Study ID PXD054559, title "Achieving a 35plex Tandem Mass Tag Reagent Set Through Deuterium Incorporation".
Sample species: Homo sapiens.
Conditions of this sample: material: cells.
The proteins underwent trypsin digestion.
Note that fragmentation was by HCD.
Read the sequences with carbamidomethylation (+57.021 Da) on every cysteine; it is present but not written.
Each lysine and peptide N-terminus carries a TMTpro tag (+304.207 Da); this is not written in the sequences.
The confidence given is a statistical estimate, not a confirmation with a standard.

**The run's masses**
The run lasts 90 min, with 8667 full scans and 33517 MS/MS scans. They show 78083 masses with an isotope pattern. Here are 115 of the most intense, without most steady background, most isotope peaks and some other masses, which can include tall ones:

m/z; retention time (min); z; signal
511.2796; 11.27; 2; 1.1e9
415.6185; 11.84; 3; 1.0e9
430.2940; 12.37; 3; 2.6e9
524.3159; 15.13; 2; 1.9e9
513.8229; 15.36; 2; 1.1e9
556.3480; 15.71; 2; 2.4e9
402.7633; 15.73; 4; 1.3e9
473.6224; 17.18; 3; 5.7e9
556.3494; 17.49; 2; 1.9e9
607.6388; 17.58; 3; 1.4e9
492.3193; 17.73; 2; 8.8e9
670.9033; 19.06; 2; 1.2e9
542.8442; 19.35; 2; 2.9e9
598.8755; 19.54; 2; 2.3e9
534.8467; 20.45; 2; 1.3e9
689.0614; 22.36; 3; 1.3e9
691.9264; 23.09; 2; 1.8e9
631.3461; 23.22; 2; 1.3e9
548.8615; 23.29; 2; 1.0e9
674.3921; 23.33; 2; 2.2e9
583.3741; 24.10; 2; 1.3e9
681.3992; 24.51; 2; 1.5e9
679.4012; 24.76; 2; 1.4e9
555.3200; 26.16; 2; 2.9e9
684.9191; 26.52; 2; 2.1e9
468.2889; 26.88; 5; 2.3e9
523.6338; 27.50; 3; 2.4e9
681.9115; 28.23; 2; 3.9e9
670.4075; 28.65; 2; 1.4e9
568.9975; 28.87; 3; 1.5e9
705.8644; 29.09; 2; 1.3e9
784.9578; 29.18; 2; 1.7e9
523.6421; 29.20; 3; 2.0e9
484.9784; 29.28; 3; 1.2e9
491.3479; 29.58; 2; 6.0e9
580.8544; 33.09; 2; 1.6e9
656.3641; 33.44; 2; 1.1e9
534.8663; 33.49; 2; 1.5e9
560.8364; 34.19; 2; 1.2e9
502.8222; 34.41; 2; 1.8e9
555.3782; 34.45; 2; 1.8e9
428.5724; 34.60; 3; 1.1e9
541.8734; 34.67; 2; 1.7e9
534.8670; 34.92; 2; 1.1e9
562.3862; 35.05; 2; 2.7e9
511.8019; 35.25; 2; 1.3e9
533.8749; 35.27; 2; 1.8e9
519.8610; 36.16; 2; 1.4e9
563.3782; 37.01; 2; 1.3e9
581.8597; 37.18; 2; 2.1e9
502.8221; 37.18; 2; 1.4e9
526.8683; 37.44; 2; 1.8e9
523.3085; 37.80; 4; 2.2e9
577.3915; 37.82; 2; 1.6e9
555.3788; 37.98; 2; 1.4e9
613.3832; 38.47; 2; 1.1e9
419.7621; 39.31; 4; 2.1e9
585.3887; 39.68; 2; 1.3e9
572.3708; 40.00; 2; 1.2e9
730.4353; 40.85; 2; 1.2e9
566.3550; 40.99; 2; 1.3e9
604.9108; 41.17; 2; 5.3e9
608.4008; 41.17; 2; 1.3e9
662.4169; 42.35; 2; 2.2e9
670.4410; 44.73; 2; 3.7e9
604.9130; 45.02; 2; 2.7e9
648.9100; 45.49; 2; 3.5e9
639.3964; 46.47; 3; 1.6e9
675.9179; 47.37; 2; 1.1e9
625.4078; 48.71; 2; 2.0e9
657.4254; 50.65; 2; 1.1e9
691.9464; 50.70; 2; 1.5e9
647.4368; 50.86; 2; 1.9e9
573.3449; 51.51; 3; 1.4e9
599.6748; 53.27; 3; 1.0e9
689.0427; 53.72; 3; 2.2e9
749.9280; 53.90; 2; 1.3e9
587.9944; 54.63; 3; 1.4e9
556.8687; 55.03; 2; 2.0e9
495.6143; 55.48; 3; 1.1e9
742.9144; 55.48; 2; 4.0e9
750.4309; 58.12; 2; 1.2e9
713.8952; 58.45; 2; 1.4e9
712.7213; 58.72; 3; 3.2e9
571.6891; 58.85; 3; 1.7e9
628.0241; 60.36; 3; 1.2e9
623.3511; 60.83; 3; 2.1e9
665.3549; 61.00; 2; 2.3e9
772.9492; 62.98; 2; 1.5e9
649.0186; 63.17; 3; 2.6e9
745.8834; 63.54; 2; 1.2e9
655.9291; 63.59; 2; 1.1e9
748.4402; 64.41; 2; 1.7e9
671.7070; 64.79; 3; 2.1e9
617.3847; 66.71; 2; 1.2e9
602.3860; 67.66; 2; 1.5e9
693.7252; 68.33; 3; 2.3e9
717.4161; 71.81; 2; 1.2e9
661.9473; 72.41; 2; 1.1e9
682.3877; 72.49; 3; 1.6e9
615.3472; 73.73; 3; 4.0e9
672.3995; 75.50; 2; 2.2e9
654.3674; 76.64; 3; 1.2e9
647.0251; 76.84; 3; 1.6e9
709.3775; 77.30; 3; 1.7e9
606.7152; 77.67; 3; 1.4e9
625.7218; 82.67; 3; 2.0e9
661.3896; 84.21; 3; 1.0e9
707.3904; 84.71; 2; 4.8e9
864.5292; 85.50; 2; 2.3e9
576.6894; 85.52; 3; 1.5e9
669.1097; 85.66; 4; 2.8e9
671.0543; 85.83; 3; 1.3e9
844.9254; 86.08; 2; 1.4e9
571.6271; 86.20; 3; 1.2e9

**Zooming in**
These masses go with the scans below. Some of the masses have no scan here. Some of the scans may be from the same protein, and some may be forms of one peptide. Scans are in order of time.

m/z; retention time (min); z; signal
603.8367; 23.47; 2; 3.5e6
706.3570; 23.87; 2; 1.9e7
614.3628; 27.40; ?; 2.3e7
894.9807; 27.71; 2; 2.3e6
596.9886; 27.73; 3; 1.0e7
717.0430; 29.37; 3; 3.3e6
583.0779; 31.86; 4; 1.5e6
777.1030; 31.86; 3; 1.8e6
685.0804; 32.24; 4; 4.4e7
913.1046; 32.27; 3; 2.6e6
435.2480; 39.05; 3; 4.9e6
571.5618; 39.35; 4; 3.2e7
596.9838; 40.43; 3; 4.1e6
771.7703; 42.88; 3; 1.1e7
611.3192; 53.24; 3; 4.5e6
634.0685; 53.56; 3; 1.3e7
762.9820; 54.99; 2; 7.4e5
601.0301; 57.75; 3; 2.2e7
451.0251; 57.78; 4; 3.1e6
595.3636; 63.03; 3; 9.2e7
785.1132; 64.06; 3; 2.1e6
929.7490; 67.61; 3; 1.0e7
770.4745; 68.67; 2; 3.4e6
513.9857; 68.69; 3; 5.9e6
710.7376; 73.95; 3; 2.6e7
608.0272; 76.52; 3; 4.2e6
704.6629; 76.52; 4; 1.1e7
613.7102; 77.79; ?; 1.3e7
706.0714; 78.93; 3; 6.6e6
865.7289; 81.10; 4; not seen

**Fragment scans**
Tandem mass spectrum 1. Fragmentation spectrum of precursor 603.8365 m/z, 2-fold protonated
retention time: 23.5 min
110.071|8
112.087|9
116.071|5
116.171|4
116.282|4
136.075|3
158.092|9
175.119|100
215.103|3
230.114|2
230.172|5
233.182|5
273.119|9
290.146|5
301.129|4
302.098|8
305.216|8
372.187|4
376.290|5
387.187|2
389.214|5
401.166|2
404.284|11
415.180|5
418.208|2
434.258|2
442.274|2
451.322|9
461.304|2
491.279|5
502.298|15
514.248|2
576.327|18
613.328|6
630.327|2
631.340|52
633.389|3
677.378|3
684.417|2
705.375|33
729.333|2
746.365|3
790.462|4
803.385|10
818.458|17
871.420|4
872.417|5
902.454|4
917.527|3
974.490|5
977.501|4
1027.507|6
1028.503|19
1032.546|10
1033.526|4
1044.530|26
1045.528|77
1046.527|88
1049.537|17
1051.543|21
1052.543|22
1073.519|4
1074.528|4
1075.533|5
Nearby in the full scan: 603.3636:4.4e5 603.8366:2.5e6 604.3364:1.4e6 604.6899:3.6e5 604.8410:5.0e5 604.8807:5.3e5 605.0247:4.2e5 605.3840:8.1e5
Best hit: VGDEIVDR
How sure: firm
Competing matches: none found
Protein: Phospholipase D2 (PLD2, O14939)
Peak labels:
175.119: y1+ +R
290.146: y2+ +D
389.214: y3+ +V
502.298: y4+ +I
631.340: y5+ +E
746.365: y6+ +D
803.385: y7+ +G
404.284: b1+ +V
461.304: b2+ +G
576.327: b3+ +D
705.375: b4+ +E
818.458: b5+ +I
917.527: b6+ +V
1032.546: b7+ +D
158.092: y1-NH3+
273.119: y2-NH3+
372.187: y3-NH3+
613.328: y5-H2O+
376.290: a1+
677.378: a4+
790.462: a5+
215.103: internal VD
302.098: internal GDE
415.180: internal GDEI
112.087: immonium R-NH3
305.216: tag ion

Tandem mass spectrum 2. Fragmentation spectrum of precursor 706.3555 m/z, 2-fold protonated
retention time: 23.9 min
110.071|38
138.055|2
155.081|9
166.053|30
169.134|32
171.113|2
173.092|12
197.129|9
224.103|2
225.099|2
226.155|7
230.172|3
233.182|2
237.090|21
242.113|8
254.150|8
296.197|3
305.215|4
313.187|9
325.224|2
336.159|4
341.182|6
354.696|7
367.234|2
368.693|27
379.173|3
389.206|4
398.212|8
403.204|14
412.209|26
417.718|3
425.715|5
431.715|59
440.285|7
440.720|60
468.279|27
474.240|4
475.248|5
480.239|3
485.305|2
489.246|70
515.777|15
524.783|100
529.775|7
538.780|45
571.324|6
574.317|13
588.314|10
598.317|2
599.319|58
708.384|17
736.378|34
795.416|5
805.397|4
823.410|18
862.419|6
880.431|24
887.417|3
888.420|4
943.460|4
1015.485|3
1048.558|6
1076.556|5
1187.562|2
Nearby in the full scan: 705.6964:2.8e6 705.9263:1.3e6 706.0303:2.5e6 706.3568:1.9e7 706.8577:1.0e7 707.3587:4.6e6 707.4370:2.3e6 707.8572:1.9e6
Best hit: YMHSGPVVAM[Oxidation]
How sure: firm
Competing matches: none found
Protein: Nucleoside diphosphate kinase A (NME1, P15531) (or a close relative)
Peak labels:
166.053: y1+ +M[Oxidation]
237.090: y2+ +A
336.159: y3+ +V
468.279: b1+ +Y
599.319: b2+ +M
736.378: b3+ +H
823.410: b4+ +S
880.431: b5+ +G
440.720: b5++
489.246: b6++ +P
1076.556: b7+ +V
538.780: b7++
588.314: b8++ +V
173.092: y2-CH4SO+
805.397: b4-H2O+
862.419: b5-H2O+
431.715: b5-H2O++
480.239: b6-H2O++
529.775: b7-H2O++
440.285: a1+
571.324: a2+
708.384: a3+
795.416: a4+
1048.558: a7+
155.081: internal GP
169.134: internal PV-CO
171.113: internal VA
197.129: internal PV
224.103: internal SGP-H2O
225.099: internal HS
242.113: internal SGP
254.150: internal GPV
296.197: internal PVV
341.182: internal SGPV
367.234: internal PVVA
379.173: internal HSGP
110.071: immonium H
305.215: tag ion

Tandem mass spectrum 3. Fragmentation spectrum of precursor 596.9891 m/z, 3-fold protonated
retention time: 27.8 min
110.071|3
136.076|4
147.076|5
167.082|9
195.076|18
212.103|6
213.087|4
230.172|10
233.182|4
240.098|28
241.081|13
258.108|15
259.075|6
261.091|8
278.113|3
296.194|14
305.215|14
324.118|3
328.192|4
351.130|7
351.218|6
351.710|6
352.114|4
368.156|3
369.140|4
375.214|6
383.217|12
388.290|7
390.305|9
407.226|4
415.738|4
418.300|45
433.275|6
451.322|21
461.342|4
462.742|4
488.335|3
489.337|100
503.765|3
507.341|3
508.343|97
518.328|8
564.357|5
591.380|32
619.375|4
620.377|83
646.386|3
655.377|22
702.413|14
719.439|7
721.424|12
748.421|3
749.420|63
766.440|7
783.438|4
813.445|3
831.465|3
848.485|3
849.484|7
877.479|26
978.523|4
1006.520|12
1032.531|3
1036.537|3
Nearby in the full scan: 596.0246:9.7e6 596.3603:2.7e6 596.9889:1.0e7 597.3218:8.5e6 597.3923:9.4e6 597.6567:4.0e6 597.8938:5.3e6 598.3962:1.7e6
Best hit: LAMEQEQM[Oxidation]GK
How sure: firm
Competing matches: none found
Protein: pre-mRNA 3' end processing protein WDR33 (WDR33, Q9C0J8)
Peak labels:
451.322: y1+ +K
508.343: y2+ +G
655.377: y3+ +M[Oxidation]
328.192: y3++
783.438: y4+ +Q
418.300: b1+ +L
489.337: b2+ +A
620.377: b3+ +M
749.420: b4+ +E
877.479: b5+ +Q
1006.520: b6+ +E
591.380: y3-CH4SO+
296.194: y3-CH4SO++
719.439: y4-CH4SO+
848.485: y5-CH4SO+
390.305: a1+
461.342: a2+
721.424: a4+
849.484: a5+
978.523: a6+
240.098: internal EQ-H2O
258.108: internal EQ
261.091: internal ME
305.215: tag ion

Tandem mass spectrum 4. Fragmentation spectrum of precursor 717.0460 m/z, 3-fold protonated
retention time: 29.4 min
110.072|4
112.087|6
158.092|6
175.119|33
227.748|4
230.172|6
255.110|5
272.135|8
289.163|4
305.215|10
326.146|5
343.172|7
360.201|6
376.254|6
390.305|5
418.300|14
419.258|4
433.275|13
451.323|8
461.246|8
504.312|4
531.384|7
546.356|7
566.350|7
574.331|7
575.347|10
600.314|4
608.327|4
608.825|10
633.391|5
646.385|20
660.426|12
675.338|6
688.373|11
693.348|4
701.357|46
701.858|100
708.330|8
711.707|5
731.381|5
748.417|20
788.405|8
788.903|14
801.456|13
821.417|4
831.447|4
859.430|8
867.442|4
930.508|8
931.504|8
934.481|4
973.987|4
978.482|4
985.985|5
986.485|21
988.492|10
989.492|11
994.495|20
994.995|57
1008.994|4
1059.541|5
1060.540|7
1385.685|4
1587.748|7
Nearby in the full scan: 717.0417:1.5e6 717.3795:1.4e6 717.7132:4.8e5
Best hit: QISDGEREELNLTANR
How sure: firm
Competing matches: none found
Protein: BAG family molecular chaperone regulator 2 (BAG2, O95816)
Peak labels:
175.119: y1+ +R
289.163: y2+ +N
360.201: y3+ +A
461.246: y4+ +T
574.331: y5+ +L
688.373: y6+ +N
801.456: y7+ +L
930.508: y8+ +E
1059.541: y9+ +E
608.327: y10++ +R
701.357: y12++ +GE
433.275: b1+ +Q
546.356: b2+ +I
633.391: b3+ +S
748.417: b4+ +D
934.481: b6+ +GE
731.381: b10++
788.405: b11++ +N
158.092: y1-NH3+
272.135: y2-NH3+
343.172: y3-NH3+
112.087: immonium R-NH3
305.215: tag ion
788.903: b11++ isotope
931.504: y8+ isotope
1060.540: y9+ isotope

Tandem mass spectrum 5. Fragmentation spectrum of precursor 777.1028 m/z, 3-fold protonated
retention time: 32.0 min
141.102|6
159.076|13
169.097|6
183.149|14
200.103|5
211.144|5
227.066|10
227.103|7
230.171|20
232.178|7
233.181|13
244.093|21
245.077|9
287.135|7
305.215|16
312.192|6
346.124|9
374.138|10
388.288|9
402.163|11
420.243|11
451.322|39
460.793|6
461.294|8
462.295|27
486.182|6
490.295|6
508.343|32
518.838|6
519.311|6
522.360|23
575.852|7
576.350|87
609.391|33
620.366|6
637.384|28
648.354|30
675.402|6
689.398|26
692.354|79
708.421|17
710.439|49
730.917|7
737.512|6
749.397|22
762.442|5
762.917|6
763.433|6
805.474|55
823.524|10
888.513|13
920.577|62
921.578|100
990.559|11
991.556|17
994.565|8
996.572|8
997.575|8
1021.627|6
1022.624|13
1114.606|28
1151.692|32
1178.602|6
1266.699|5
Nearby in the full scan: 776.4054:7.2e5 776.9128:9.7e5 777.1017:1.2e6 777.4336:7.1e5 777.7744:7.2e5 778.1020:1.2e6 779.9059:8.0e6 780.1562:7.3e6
Best hit: KADLDPEM[Oxidation]PAEGK
How sure: firm
Competing matches: none found
Protein: Protein FAM83D (FAM83D, Q9H4H8)
Peak labels:
451.322: y1+ +K
508.343: y2+ +G
637.384: y3+ +E
708.421: y4+ +A
805.474: y5+ +P
1178.602: y8+ +PEM[Oxidation]
737.512: b1+ +K
462.295: b3++ +AD
518.838: b4++ +L
1151.692: b5+ +D
576.350: b5++
689.398: b7++ +PE
762.917: b8++ +M[Oxidation]
888.513: y6-CH4SO+
1114.606: y8-CH4SO+
374.138: internal PEM[Oxidation]
305.215: tag ion

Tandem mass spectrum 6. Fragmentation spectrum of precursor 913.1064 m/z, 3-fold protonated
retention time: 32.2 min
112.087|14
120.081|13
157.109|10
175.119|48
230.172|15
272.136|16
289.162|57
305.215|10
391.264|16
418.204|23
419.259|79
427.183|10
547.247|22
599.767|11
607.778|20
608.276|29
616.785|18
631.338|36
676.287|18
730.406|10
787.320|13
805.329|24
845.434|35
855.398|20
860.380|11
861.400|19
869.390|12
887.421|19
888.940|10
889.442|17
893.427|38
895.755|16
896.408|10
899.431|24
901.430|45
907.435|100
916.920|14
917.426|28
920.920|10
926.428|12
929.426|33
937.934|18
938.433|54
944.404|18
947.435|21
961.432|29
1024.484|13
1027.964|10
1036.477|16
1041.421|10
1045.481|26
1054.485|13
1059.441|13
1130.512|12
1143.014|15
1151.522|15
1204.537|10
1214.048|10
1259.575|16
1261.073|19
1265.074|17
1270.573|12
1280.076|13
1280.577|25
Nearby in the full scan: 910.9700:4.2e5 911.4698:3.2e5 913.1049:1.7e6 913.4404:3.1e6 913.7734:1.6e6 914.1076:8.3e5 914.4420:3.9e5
Best hit: NPDVDTSFLPDRDREEEENR
How sure: firm
Competing matches: none found
Protein: Protein FAM50B (FAM50B, Q9Y247) (or a close relative)
Peak labels:
175.119: y1+ +R
289.162: y2+ +N
418.204: y3+ +E
547.247: y4+ +E
676.287: y5+ +E
805.329: y6+ +E
961.432: y7+ +R
616.785: y9++ +RD
896.408: y14++
419.259: b1+ +N
631.338: b3+ +PD
730.406: b4+ +V
845.434: b5+ +D
888.940: b13++
157.109: y1-H2O+
272.136: y2-NH3+
787.320: y6-H2O+
944.404: y7-NH3+
1059.441: y8-NH3+
607.778: y9-H2O++
608.276: y9-NH3++
937.934: y15-H2O++
938.433: y15-NH3++
1045.481: y17-NH3++
1151.522: y19-NH3++
391.264: a1+
907.435: parent-NH3+++
427.183: internal PDVD
112.087: immonium R-NH3
120.081: immonium F
305.215: tag ion
889.442: b13++ isotope

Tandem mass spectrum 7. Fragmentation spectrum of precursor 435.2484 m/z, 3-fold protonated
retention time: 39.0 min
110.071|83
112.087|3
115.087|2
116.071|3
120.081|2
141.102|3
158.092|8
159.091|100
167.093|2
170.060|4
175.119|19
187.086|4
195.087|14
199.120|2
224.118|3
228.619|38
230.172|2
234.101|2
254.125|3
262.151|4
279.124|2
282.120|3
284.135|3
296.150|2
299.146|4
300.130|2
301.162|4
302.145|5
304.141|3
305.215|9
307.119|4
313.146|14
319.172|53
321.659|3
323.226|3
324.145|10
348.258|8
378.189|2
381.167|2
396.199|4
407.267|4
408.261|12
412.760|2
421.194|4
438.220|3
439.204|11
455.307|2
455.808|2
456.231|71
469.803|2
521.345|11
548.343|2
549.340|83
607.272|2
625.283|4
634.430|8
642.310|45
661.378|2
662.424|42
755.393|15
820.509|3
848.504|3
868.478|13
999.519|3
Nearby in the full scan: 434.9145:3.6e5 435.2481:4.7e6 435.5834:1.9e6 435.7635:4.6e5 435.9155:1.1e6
Best hit: MLLWHGSR
How sure: firm
Competing matches: none found
Protein: Poly [ADP-ribose] polymerase 2 (PARP2, Q9UGN5)
Peak labels:
175.119: y1+ +R
262.151: y2+ +S
319.172: y3+ +G
456.231: y4+ +H
228.619: y4++
642.310: y5+ +W
321.659: y5++
755.393: y6+ +L
868.478: y7+ +L
549.340: b2+ +ML
662.424: b3+ +L
848.504: b4+ +W
158.092: y1-NH3+
301.162: y3-H2O+
302.145: y3-NH3+
438.220: y4-H2O+
439.204: y4-NH3+
625.283: y5-NH3+
313.146: y5-NH3++
408.261: a1+
521.345: a2+
634.430: a3+
820.509: a4+
167.093: internal HG-CO
195.087: internal HG
282.120: internal HGS
296.150: internal WH-CO
324.145: internal WH
381.167: internal WHG
110.071: immonium H
112.087: immonium R-NH3
159.091: immonium W
305.215: tag ion

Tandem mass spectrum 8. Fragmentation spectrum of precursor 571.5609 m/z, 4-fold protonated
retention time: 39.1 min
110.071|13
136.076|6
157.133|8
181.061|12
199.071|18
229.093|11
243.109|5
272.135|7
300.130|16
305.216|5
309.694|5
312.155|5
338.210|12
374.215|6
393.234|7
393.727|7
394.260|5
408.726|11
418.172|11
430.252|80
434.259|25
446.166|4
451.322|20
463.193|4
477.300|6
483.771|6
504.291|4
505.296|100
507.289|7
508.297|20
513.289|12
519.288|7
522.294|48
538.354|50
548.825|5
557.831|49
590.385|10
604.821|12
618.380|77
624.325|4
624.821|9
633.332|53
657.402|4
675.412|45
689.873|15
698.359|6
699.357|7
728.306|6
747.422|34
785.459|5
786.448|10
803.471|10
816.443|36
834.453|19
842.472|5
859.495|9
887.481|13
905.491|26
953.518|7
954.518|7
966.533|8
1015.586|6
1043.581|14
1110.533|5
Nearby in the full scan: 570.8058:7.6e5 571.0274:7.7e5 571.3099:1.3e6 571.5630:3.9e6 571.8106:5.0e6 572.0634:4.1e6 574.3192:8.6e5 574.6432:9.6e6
Best hit: EAIESAIGGNAYQHSK
How sure: firm
Competing matches: none found
Protein: Dynein light chain Tctex-type 1 (DYNLT1, P63172)
Peak labels:
451.322: y1+ +K
538.354: y2+ +S
675.412: y3+ +H
338.210: y3++
803.471: y4+ +Q
966.533: y5+ +Y
483.771: y5++
519.288: y6++ +A
604.821: y8++ +GN
633.332: y9++ +G
689.873: y10++ +I
434.259: b1+ +E
505.296: b2+ +A
618.380: b3+ +I
747.422: b4+ +E
834.453: b5+ +S
905.491: b6+ +A
657.402: y3-H2O+
785.459: y4-H2O+
786.448: y4-NH3+
393.234: y4-H2O++
393.727: y4-NH3++
624.325: y9-H2O++
624.821: y9-NH3++
816.443: b5-H2O+
887.481: b6-H2O+
477.300: a2+
590.385: a3+
229.093: internal GGN
243.109: internal GNA
300.130: internal GGNA
110.071: immonium H
136.076: immonium Y
305.216: tag ion

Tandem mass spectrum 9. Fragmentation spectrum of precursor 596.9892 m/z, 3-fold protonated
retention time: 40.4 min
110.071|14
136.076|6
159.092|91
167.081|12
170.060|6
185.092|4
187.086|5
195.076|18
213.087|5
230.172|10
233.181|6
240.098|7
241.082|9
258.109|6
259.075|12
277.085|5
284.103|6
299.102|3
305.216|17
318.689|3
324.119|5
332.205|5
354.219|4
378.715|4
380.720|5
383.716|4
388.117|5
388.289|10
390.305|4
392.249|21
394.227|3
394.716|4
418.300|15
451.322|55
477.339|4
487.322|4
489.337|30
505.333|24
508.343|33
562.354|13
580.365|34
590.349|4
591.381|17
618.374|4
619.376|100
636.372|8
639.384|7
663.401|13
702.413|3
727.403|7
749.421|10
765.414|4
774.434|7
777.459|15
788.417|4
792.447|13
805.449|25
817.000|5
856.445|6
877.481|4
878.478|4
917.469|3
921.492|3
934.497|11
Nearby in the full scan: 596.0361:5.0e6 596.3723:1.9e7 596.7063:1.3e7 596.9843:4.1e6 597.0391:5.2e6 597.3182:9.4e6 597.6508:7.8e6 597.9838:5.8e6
The same precursor as scan 3, but 13 min later. A modification may sit on another residue here, which would move the fragments between the two sites. The peaks in common include scan 3's b1+, b2+, y1+ and y2+.
Best hit: LAM[Oxidation]EQEQMGK
How sure: firm
Competing matches: none found
Protein: pre-mRNA 3' end processing protein WDR33 (WDR33, Q9C0J8)
Peak labels:
451.322: y1+ +K
508.343: y2+ +G
639.384: y3+ +M
418.300: b1+ +L
489.337: b2+ +A
636.372: b3+ +M[Oxidation]
765.414: b4+ +E
878.478: y5-H2O+
390.305: a1+
305.216: tag ion

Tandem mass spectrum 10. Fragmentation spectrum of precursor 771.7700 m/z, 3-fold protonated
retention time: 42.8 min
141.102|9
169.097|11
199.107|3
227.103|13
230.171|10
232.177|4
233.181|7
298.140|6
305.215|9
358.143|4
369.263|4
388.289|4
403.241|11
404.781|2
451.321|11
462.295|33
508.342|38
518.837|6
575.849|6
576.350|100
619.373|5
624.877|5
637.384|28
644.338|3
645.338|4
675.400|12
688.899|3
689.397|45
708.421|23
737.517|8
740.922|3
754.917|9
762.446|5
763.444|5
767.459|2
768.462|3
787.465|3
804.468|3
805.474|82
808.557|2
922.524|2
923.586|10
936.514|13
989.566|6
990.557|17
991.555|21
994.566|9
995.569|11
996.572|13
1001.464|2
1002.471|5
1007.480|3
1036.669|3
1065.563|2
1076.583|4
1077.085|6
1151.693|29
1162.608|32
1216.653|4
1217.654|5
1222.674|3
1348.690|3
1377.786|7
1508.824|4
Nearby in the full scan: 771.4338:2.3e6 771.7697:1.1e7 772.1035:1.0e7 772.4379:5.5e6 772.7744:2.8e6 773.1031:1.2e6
Relative to scan 5, the neutral mass is about 16.00 Da lighter. The peaks in common include that scan's b5+, b5++, b7++, y1+, y2+, y3+, y4+ and y5+. Moved by the same mass, divided by the ion's charge: scan 5's b8++ to 754.917, y8+ to 1162.608.
Best hit: KADLDPEMPAEGK
How sure: firm
Competing matches: none found
Protein: Protein FAM83D (FAM83D, Q9H4H8)
Peak labels:
451.321: y1+ +K
508.342: y2+ +G
637.384: y3+ +E
708.421: y4+ +A
805.474: y5+ +P
403.241: y5++
936.514: y6+ +M
1065.563: y7+ +E
1162.608: y8+ +P
737.517: b1+ +K
369.263: b1++
808.557: b2+ +A
404.781: b2++
923.586: b3+ +D
462.295: b3++
1036.669: b4+ +L
518.837: b4++
1151.693: b5+ +D
576.350: b5++
624.877: b6++ +P
1377.786: b7+ +E
689.397: b7++
1508.824: b8+ +M
754.917: b8++
619.373: y3-H2O+
787.465: y5-H2O+
141.102: internal PA-CO
169.097: internal PA
199.107: internal PE-CO
227.103: internal PE
298.140: internal PAE
358.143: internal PEM
305.215: tag ion

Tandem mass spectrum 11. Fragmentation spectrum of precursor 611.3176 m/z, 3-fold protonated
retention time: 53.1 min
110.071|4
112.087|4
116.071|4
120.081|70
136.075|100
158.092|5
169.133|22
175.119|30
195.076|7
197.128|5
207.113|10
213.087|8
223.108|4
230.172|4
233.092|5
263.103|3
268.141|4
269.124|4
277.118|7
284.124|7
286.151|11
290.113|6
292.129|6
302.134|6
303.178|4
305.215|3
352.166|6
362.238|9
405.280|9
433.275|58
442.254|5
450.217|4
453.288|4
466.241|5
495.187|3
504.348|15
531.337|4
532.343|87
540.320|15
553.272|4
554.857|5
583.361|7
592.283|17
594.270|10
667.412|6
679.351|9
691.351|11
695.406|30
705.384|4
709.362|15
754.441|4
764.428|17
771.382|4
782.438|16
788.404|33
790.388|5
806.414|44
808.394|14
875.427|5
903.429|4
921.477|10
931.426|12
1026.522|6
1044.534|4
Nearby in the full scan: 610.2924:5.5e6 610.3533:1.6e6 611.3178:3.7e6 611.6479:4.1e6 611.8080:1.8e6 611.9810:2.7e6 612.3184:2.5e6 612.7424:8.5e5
Best hit: GAVYSFD[Dehydrated]PVGSYQR
How sure: tentative
Competing matches: GAVYSFDPVGS[Dehydrated]YQR, tentative
The site of the modification is ambiguous.
Protein: Proteasome subunit beta type-1 (PSMB1, P20618), if the peptide is right
Peak labels, assuming the first:
175.119: y1+ +R
303.178: y2+ +Q
466.241: y3+ +Y
553.272: y4+ +S
709.362: y6+ +VG
806.414: y7+ +P
903.429: y8+ +D[Dehydrated]
362.238: b1+ +G
433.275: b2+ +A
532.343: b3+ +V
695.406: b4+ +Y
782.438: b5+ +S
1026.522: b7+ +FD[Dehydrated]
158.092: y1-NH3+
286.151: y2-NH3+
592.283: y5-H2O+
691.351: y6-H2O+
788.404: y7-H2O+
764.428: b5-H2O+
405.280: a2+
504.348: a3+
667.412: a4+
754.441: a5+
169.133: internal PV-CO
195.076: internal D[Dehydrated]P
197.128: internal PV
292.129: internal YQ
495.187: internal YSFD[Dehydrated]
112.087: immonium R-NH3
120.081: immonium F
136.075: immonium Y
305.215: tag ion

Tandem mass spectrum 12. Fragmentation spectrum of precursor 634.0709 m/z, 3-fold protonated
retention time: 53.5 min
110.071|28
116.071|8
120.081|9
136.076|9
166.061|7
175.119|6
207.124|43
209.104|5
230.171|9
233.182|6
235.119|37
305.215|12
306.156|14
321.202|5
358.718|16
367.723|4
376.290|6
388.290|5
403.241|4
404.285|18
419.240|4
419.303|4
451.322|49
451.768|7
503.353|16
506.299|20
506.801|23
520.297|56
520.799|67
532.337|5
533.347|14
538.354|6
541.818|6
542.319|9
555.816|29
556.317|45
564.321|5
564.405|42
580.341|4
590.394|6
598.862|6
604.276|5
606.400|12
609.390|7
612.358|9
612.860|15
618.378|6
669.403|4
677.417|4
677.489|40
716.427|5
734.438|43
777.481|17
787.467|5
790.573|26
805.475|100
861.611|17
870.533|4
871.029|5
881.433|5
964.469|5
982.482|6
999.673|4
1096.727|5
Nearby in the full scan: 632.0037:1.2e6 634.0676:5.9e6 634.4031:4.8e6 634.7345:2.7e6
Best hit: VVSSGAPHAILLK
How sure: firm
Competing matches: none found
Protein: All-trans-retinol 13,14-reductase (RETSAT, Q6NUM9)
Peak labels:
451.322: y1+ +K
564.405: y2+ +L
677.489: y3+ +L
790.573: y4+ +I
861.611: y5+ +A
404.285: b1+ +V
503.353: b2+ +V
677.417: b4+ +SS
734.438: b5+ +G
805.475: b6+ +A
520.297: b8++ +PH
555.816: b9++ +A
612.358: b10++ +I
716.427: b5-H2O+
787.467: b6-H2O+
376.290: a1+
777.481: a6+
207.124: internal PH-CO
209.104: internal HA
235.119: internal PH
306.156: internal APH
419.240: internal PHAI
110.071: immonium H
305.215: tag ion
520.799: b8++ isotope

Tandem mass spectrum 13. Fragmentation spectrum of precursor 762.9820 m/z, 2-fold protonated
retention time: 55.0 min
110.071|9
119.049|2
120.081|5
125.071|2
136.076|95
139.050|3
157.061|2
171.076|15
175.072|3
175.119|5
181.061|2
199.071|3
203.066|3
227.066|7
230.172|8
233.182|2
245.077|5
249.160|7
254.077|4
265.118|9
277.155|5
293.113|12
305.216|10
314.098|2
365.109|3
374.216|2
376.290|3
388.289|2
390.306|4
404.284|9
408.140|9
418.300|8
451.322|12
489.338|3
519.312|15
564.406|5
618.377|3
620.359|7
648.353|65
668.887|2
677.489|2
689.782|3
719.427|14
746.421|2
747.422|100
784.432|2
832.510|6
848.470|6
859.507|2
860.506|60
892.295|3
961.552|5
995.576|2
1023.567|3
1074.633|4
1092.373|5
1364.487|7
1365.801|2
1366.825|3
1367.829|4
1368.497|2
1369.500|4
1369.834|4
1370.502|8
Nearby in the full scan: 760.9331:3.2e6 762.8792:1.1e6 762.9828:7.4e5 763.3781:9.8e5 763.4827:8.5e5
Best hit: IAEETILK
How sure: firm
Competing matches: none found
Protein: Protein FAM50B (FAM50B, Q9Y247)
Peak labels:
451.322: y1+ +K
564.406: y2+ +L
677.489: y3+ +I
418.300: b1+ +I
489.338: b2+ +A
618.377: b3+ +E
747.422: b4+ +E
848.470: b5+ +T
961.552: b6+ +I
1074.633: b7+ +L
390.306: a1+
719.427: a4+
305.216: tag ion

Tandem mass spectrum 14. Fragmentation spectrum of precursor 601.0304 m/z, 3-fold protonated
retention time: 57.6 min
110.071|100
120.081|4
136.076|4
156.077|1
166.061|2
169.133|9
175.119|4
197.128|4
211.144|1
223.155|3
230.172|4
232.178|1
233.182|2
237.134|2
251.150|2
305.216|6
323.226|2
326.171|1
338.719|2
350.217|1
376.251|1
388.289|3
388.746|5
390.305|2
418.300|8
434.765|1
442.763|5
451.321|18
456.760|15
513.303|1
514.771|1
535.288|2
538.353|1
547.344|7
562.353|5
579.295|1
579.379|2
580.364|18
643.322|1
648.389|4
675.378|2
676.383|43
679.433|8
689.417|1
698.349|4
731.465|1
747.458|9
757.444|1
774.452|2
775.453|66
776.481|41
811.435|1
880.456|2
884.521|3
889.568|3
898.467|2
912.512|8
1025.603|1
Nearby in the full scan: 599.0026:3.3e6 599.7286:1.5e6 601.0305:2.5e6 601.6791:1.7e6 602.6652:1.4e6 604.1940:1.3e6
Best hit: IEEVHLPVEK
How sure: firm
Competing matches: none found
Protein: Protein arginine N-methyltransferase 3 (PRMT3, O60678)
Peak labels:
451.321: y1+ +K
580.364: y2+ +E
679.433: y3+ +V
776.481: y4+ +P
388.746: y4++
889.568: y5+ +L
418.300: b1+ +I
547.344: b2+ +E
676.383: b3+ +E
775.453: b4+ +V
912.512: b5+ +H
456.760: b5++
1025.603: b6+ +L
513.303: b6++
562.353: y2-H2O+
757.444: b4-H2O+
390.305: a1+
648.389: a3+
747.458: a4+
884.521: a5+
169.133: internal PV-CO
197.128: internal PV
211.144: internal LP
223.155: internal HL-CO
237.134: internal VH
251.150: internal HL
326.171: internal PVE
350.217: internal VHL
110.071: immonium H
305.216: tag ion

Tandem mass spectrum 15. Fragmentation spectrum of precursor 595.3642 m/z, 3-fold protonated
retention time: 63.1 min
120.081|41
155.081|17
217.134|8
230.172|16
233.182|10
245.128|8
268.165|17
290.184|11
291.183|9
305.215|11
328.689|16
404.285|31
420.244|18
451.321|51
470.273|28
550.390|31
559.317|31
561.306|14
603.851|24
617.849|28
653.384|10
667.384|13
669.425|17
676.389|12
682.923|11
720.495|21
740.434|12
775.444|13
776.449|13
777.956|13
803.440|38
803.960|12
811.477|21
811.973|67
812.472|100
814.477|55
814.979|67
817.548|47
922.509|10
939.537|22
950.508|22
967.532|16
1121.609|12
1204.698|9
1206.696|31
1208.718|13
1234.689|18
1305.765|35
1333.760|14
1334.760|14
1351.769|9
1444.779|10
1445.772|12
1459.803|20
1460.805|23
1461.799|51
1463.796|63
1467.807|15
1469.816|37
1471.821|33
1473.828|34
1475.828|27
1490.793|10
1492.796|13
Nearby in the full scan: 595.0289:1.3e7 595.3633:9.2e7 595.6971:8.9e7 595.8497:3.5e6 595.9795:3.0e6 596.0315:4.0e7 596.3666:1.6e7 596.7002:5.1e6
Best hit: DRPFFPGLVK
How sure: firm
Competing matches: none found
Protein: a variant or close relative of Nucleoside diphosphate kinase A (NME1, P15531)
Peak labels:
451.321: y1+ +K
550.390: y2+ +V
720.495: y4+ +GL
817.548: y5+ +P
682.923: y9++
420.244: b1+ +D
967.532: b5+
1121.609: b7+ +PG
561.306: b7++
1234.689: b8+ +L
617.849: b8++
1333.760: b9+ +V
667.384: b9++
559.317: b2-NH3+
328.689: b3-NH3++
803.440: b4-NH3+
950.508: b5-NH3+
939.537: a5+
1206.696: a8+
1305.765: a9+
268.165: internal PGL
120.081: immonium F
305.215: tag ion
1334.760: b9+ isotope

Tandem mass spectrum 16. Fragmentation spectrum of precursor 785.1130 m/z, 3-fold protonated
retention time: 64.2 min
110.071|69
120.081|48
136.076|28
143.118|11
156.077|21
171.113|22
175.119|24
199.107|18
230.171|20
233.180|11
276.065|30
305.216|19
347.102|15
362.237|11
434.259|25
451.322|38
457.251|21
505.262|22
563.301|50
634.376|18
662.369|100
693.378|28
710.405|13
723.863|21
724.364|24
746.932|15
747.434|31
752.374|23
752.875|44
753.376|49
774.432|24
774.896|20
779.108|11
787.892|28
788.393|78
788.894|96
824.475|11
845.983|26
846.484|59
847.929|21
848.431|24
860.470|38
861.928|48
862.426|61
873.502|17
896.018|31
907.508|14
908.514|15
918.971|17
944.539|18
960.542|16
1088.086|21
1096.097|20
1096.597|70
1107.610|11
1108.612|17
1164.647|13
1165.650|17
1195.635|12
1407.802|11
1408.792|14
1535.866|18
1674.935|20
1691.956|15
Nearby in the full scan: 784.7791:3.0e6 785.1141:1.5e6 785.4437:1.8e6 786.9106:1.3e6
Best hit: EEVPTPTLGSITIPRPQGR as its M+1 isotope
How sure: good
Competing matches: none found
Protein: DENN domain-containing protein 1A (DENND1A, Q8TEH3)
Peak labels:
175.119: y1+ +R
457.251: y4+ +PQG
710.405: y6+ +PR
746.932: y14++
845.983: y16++ +PT
434.259: b1+ +E
563.301: b2+ +E
662.369: b3+ +V
860.470: b5+ +PT
693.378: y6-NH3+
907.508: y8-NH3+
1164.647: y11-NH3+
634.376: a3+
779.108: parent-NH3+++
305.216: tag ion
747.434: y14++ isotope
846.484: y16++ isotope
908.514: y8-NH3+ isotope
1165.650: y11-NH3+ isotope

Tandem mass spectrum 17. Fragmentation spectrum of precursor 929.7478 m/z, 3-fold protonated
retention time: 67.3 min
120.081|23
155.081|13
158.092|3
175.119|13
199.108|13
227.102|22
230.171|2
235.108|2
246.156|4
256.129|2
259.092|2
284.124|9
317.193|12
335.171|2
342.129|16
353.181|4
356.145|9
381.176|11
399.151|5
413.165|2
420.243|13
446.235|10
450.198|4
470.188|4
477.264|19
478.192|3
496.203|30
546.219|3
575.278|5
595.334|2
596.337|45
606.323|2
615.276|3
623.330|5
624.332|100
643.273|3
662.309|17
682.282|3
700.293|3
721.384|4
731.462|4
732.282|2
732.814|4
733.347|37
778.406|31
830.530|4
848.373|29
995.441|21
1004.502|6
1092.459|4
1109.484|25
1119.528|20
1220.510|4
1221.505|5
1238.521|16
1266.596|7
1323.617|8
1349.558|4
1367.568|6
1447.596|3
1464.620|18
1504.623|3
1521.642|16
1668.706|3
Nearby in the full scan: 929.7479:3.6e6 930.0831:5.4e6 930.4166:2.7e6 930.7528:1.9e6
Best hit: DGFPGPEDFGPEENFDASEEAAR
How sure: firm
Competing matches: none found
Protein: pre-mRNA 3' end processing protein WDR33 (WDR33, Q9C0J8)
Peak labels:
175.119: y1+ +R
246.156: y2+ +A
317.193: y3+ +A
446.235: y4+ +E
575.278: y5+ +E
662.309: y6+ +S
733.347: y7+ +A
848.373: y8+ +D
995.441: y9+ +F
1109.484: y10+ +N
1238.521: y11+ +E
1367.568: y12+ +E
1464.620: y13+ +P
732.814: y13++
1521.642: y14+ +G
1668.706: y15+ +F
420.243: b1+ +D
477.264: b2+ +G
624.332: b3+ +F
721.384: b4+ +P
778.406: b5+ +G
1004.502: b7+ +PE
1119.528: b8+ +D
1266.596: b9+ +F
1323.617: b10+ +G
158.092: y1-NH3+
1092.459: y10-NH3+
1220.510: y11-H2O+
1221.505: y11-NH3+
1349.558: y12-H2O+
1447.596: y13-NH3+
1504.623: y14-NH3+
606.323: b3-H2O+
596.337: a3+
155.081: internal PG
199.108: internal PE-CO
227.102: internal PE
259.092: internal EE
284.124: internal GPE
342.129: internal PED
356.145: internal PEE
381.176: internal PGPE
399.151: internal GPED
413.165: internal GPEE
470.188: internal PEEN
496.203: internal PGPED
546.219: internal PEDFG
643.273: internal PGPEDF
732.282: internal PEENFD
120.081: immonium F

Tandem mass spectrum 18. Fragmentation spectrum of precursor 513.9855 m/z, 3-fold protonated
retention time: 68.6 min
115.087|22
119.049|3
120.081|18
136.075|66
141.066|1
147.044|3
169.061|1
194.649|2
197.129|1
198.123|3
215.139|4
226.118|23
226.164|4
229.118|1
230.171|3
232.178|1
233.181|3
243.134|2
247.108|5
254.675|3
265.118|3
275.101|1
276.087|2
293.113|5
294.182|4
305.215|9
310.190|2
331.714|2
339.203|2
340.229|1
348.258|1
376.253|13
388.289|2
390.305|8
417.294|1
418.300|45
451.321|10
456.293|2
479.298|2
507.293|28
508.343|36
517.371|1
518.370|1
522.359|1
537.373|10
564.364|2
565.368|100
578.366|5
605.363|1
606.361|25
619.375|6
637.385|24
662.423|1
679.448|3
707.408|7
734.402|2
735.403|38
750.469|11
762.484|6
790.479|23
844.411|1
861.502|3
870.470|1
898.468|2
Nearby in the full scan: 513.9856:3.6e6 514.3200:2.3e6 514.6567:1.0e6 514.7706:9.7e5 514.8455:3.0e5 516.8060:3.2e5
Best hit: LFPQLEGK
How sure: firm
Competing matches: none found
Protein: All-trans-retinol 13,14-reductase (RETSAT, Q6NUM9)
Peak labels:
451.321: y1+ +K
226.164: y1++
508.343: y2+ +G
254.675: y2++
637.385: y3+ +E
750.469: y4+ +L
418.300: b1+ +L
565.368: b2+ +F
662.423: b3+ +P
790.479: b4+ +Q
619.375: y3-H2O+
310.190: y3-H2O++
861.502: y5-NH3+
390.305: a1+
537.373: a2+
762.484: a4+
198.123: internal PQ-CO
215.139: internal LE-CO
226.118: internal PQ
243.134: internal LE
339.203: internal PQL
120.081: immonium F
305.215: tag ion

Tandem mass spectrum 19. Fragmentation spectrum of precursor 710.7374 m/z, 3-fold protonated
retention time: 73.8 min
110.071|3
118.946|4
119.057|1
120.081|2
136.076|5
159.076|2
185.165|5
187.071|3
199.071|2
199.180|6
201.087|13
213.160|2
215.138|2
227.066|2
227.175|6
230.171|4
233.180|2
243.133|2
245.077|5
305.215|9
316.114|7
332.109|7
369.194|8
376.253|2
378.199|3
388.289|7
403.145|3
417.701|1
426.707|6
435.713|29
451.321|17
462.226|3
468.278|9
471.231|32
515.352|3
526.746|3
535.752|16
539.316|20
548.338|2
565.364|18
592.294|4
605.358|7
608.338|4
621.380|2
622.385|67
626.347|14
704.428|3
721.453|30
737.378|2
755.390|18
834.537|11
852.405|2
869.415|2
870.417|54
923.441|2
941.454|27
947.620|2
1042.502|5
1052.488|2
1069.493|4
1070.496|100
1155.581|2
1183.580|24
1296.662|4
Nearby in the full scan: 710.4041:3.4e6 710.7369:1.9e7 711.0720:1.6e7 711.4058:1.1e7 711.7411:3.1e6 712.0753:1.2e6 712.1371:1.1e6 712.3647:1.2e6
Best hit: YASEDAELLLVGNK
How sure: firm
Competing matches: none found
Protein: Ras-related protein Rab-12 (RAB12, Q6IQ22)
Peak labels:
451.321: y1+ +K
565.364: y2+ +N
622.385: y3+ +G
721.453: y4+ +V
834.537: y5+ +L
947.620: y6+ +L
468.278: b1+ +Y
539.316: b2+ +A
626.347: b3+ +S
755.390: b4+ +E
870.417: b5+ +D
941.454: b6+ +A
1070.496: b7+ +E
1183.580: b8+ +L
1296.662: b9+ +L
548.338: y2-NH3+
605.358: y3-NH3+
704.428: y4-NH3+
608.338: b3-H2O+
737.378: b4-H2O+
852.405: b5-H2O+
923.441: b6-H2O+
1052.488: b7-H2O+
1042.502: a7+
1155.581: a8+
159.076: internal AS
185.165: internal LV-CO
187.071: internal DA
199.180: internal LL-CO
201.087: internal AE
213.160: internal LV
215.138: internal EL-CO
227.066: internal ED-H2O
227.175: internal LL
243.133: internal EL
245.077: internal ED
316.114: internal EDA
332.109: internal SED
403.145: internal ASED
136.076: immonium Y
305.215: tag ion

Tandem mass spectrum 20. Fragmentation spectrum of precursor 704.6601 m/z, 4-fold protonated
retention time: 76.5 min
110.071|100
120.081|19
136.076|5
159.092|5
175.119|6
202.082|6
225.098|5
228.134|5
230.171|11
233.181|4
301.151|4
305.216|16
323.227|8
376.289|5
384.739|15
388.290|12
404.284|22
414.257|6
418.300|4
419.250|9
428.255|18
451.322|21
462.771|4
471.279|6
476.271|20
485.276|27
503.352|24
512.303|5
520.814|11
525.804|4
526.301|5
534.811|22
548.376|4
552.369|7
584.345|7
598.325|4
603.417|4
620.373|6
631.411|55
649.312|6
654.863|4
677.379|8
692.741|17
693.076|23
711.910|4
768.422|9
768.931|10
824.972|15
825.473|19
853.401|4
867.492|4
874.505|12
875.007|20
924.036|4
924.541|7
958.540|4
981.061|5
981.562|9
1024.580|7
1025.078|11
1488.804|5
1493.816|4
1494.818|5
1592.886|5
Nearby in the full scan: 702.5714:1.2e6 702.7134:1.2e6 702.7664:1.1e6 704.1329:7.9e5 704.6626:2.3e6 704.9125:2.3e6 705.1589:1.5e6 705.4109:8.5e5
Best hit: VVQHSNVVINLIGRDWETK
How sure: firm
Competing matches: none found
Protein: NADH dehydrogenase [ubiquinone] 1 alpha subcomplex subunit 9, mitochondrial (NDUFA9, Q16795)
Peak labels:
451.322: y1+ +K
552.369: y2+ +T
867.492: y4+ +WE
598.325: y7++ +GRD
654.863: y8++ +I
824.972: y11++ +INL
874.505: y12++ +V
924.036: y13++ +V
981.061: y14++ +N
1024.580: y15++ +S
404.284: b1+ +V
503.352: b2+ +V
631.411: b3+ +Q
384.739: b4++ +H
428.255: b5++ +S
485.276: b6++ +N
534.811: b7++ +V
584.345: b8++ +V
419.250: b5-H2O++
476.271: b6-H2O++
525.804: b7-H2O++
526.301: b7-NH3++
376.289: a1+
603.417: a3+
202.082: internal SN
225.098: internal HS
228.134: internal VQ
301.151: internal SNV
110.071: immonium H
159.092: immonium W
305.216: tag ion
825.473: y11++ isotope
875.007: y12++ isotope
924.541: y13++ isotope
981.562: y14++ isotope
1025.078: y15++ isotope

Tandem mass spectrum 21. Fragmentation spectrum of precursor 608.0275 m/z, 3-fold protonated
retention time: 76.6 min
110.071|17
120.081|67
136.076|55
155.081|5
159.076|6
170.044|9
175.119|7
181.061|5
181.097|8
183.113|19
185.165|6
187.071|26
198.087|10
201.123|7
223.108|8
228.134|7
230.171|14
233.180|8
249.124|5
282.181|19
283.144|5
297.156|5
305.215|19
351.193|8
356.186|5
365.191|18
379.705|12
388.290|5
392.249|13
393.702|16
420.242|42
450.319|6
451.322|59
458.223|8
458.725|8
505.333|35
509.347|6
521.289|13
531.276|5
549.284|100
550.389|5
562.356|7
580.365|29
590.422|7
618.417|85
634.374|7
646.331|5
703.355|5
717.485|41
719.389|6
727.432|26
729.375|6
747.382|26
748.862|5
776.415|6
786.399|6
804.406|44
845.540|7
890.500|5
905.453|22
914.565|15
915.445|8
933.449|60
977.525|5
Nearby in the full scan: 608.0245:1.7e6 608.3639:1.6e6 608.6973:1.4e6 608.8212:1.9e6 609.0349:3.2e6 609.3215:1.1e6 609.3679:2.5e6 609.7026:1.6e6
Best hit: SLLVQSYFEK
How sure: firm
Competing matches: none found
Protein: Zinc finger protein 100 (ZNF100, Q8IYN0)
Peak labels:
451.322: y1+ +K
580.365: y2+ +E
727.432: y3+ +F
890.500: y4+ +Y
977.525: y5+ +S
392.249: b1+ +S
505.333: b2+ +L
618.417: b3+ +L
717.485: b4+ +V
845.540: b5+ +Q
562.356: y2-H2O+
914.565: b6-H2O+
590.422: a3+
228.134: internal VQ
120.081: immonium F
136.076: immonium Y
305.215: tag ion

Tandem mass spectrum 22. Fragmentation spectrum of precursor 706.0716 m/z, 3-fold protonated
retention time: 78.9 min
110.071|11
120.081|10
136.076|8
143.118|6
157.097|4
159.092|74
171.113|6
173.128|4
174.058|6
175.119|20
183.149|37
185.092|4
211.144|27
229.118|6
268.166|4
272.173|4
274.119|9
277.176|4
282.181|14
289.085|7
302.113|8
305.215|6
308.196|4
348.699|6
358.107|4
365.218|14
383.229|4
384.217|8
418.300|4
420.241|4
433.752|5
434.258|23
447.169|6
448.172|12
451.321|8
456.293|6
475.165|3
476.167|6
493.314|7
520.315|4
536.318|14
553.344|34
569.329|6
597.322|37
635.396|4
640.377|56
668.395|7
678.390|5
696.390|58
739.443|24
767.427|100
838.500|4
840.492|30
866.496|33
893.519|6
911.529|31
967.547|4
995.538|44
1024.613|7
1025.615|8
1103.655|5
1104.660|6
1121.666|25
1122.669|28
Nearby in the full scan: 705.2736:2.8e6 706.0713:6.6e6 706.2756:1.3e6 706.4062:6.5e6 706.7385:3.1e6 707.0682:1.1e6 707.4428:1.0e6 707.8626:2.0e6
Best hit: EYVAVEPLATVSPPLAR
How sure: firm
Competing matches: none found
Protein: Phospholipase D2 (PLD2, O14939)
Peak labels:
175.119: y1+ +R
456.293: y4+ +PLA
553.344: y5+ +P
277.176: y5++
640.377: y6+ +S
739.443: y7+ +V
840.492: y8+ +T
911.529: y9+ +A
1024.613: y10+ +L
1121.666: y11+ +P
434.258: b1+ +E
597.322: b2+ +Y
696.390: b3+ +V
767.427: b4+ +A
866.496: b5+ +V
995.538: b6+ +E
536.318: y5-NH3+
893.519: y9-H2O+
1103.655: y11-H2O+
569.329: a2+
668.395: a3+
838.500: a5+
967.547: a6+
143.118: internal VA-CO
157.097: internal SP-CO
171.113: internal VA
183.149: internal PL-CO
185.092: internal SP
211.144: internal PL
229.118: internal VE
282.181: internal PLA
308.196: internal PPL
383.229: internal PLAT
136.076: immonium Y
305.215: tag ion
1025.615: y10+ isotope
1104.660: y11-H2O+ isotope
1122.669: y11+ isotope

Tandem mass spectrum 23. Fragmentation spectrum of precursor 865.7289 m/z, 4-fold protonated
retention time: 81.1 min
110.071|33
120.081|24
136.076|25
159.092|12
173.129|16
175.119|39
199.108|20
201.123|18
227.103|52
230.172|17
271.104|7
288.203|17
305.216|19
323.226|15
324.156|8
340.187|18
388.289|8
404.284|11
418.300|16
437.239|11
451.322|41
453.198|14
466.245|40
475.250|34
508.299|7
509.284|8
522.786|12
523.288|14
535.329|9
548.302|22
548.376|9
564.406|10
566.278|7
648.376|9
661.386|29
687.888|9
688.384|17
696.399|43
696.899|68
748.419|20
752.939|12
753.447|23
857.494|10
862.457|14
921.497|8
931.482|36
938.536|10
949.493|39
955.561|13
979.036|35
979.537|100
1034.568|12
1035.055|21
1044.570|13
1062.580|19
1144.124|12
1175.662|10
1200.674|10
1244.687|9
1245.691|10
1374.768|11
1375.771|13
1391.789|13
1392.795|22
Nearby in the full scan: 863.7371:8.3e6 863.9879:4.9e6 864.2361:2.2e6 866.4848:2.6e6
Best hit: NELSNSILSLQPEPEIPPELPPPRPHVR
How sure: firm
Competing matches: none found
Protein: Ras-related protein Rab-12 (RAB12, Q6IQ22)
Peak labels:
175.119: y1+ +R
508.299: y4+ +PHV
955.561: y8+
1391.789: y12+
696.399: y12++
752.939: y13++ +I
979.036: y17++
548.302: b2+ +NE
661.386: b3+ +L
748.419: b4+ +S
862.457: b5+ +N
949.493: b6+ +S
1062.580: b7+ +I
1175.662: b8+ +L
1375.771: b10+ +SL
938.536: y8-NH3+
1374.768: y12-NH3+
687.888: y12-NH3++
921.497: y16-H2O++
931.482: b6-H2O+
1044.570: b7-H2O+
1244.687: b9-H2O+
324.156: internal PEP
340.187: internal PEI
437.239: internal PEIP
453.198: internal PEPE
566.278: internal PEPEI
110.071: immonium H
305.216: tag ion
696.899: y12++ isotope
1245.691: b9-H2O+ isotope
1392.795: y12+ isotope

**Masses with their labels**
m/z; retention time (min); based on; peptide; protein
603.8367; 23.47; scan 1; VGDEIVDR; PLD2
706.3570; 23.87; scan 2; YMHSGPVVAM[Oxidation]; NME1 (or a close relative)
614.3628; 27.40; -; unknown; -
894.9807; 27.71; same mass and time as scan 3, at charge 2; LAMEQEQM[Oxidation]GK; WDR33
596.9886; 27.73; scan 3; LAMEQEQM[Oxidation]GK; WDR33
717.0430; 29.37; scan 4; QISDGEREELNLTANR; BAG2
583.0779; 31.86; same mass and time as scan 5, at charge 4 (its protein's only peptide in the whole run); KADLDPEM[Oxidation]PAEGK; FAM83D (rests on one peptide)
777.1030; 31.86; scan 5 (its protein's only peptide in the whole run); KADLDPEM[Oxidation]PAEGK; FAM83D (rests on one peptide)
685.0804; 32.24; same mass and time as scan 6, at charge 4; NPDVDTSFLPDRDREEEENR; FAM50B (or a close relative)
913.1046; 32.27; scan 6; NPDVDTSFLPDRDREEEENR; FAM50B (or a close relative)
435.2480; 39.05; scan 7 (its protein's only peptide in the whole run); MLLWHGSR; PARP2 (rests on one peptide)
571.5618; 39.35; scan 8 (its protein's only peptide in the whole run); EAIESAIGGNAYQHSK; DYNLT1 (rests on one peptide)
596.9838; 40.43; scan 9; LAM[Oxidation]EQEQMGK; WDR33
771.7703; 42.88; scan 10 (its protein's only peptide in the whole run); KADLDPEMPAEGK; FAM83D (rests on one peptide)
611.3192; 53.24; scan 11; GAVYSFD[Dehydrated]PVGSYQR (only a guess); PSMB1, if the peptide is right
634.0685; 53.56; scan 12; VVSSGAPHAILLK; RETSAT
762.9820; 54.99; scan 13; IAEETILK; FAM50B
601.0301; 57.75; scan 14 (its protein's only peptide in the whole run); IEEVHLPVEK; PRMT3 (rests on one peptide)
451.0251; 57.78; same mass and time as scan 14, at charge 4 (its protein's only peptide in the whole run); IEEVHLPVEK; PRMT3 (rests on one peptide)
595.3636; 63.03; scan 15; DRPFFPGLVK; a variant or close relative of NME1
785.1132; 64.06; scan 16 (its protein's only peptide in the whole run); EEVPTPTLGSITIPRPQGR as its M+1 isotope; DENND1A (rests on one peptide)
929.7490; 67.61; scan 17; DGFPGPEDFGPEENFDASEEAAR; WDR33
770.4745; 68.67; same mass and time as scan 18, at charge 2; LFPQLEGK; RETSAT
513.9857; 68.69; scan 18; LFPQLEGK; RETSAT
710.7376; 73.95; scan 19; YASEDAELLLVGNK; RAB12
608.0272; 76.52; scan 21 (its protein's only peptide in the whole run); SLLVQSYFEK; ZNF100 (rests on one peptide)
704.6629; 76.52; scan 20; VVQHSNVVINLIGRDWETK; NDUFA9
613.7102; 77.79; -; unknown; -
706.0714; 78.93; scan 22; EYVAVEPLATVSPPLAR; PLD2
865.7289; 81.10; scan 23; NELSNSILSLQPEPEIPPELPPPRPHVR; RAB12

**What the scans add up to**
- Scans 1 and 22: 2 peptides of Phospholipase D2 (PLD2, O14939). These scans cover residues 657-664 and 877-893 of its 933 residues.
- Scans 2 and 15: 2 peptides of Nucleoside diphosphate kinase A (NME1, P15531) or of its close relatives.
- Scans 3, 9 and 17: 2 peptides of pre-mRNA 3' end processing protein WDR33 (WDR33, Q9C0J8). These scans cover residues 452-461 and 1122-1144 of its 1336 residues.
- Scans 6 and 13: 2 peptides of Protein FAM50B (FAM50B, Q9Y247). These scans cover residues 35-42 and 145-164 of its 325 residues. 1 of the peptides could also come from a close relative.
- Scans 12 and 18: 2 peptides of All-trans-retinol 13,14-reductase (RETSAT, Q6NUM9). These scans cover residues 200-212 and 504-511 of its 610 residues.
- Scans 19 and 23: 2 peptides of Ras-related protein Rab-12 (RAB12, Q6IQ22). These scans cover residues 143-156 and 215-242 of its 244 residues.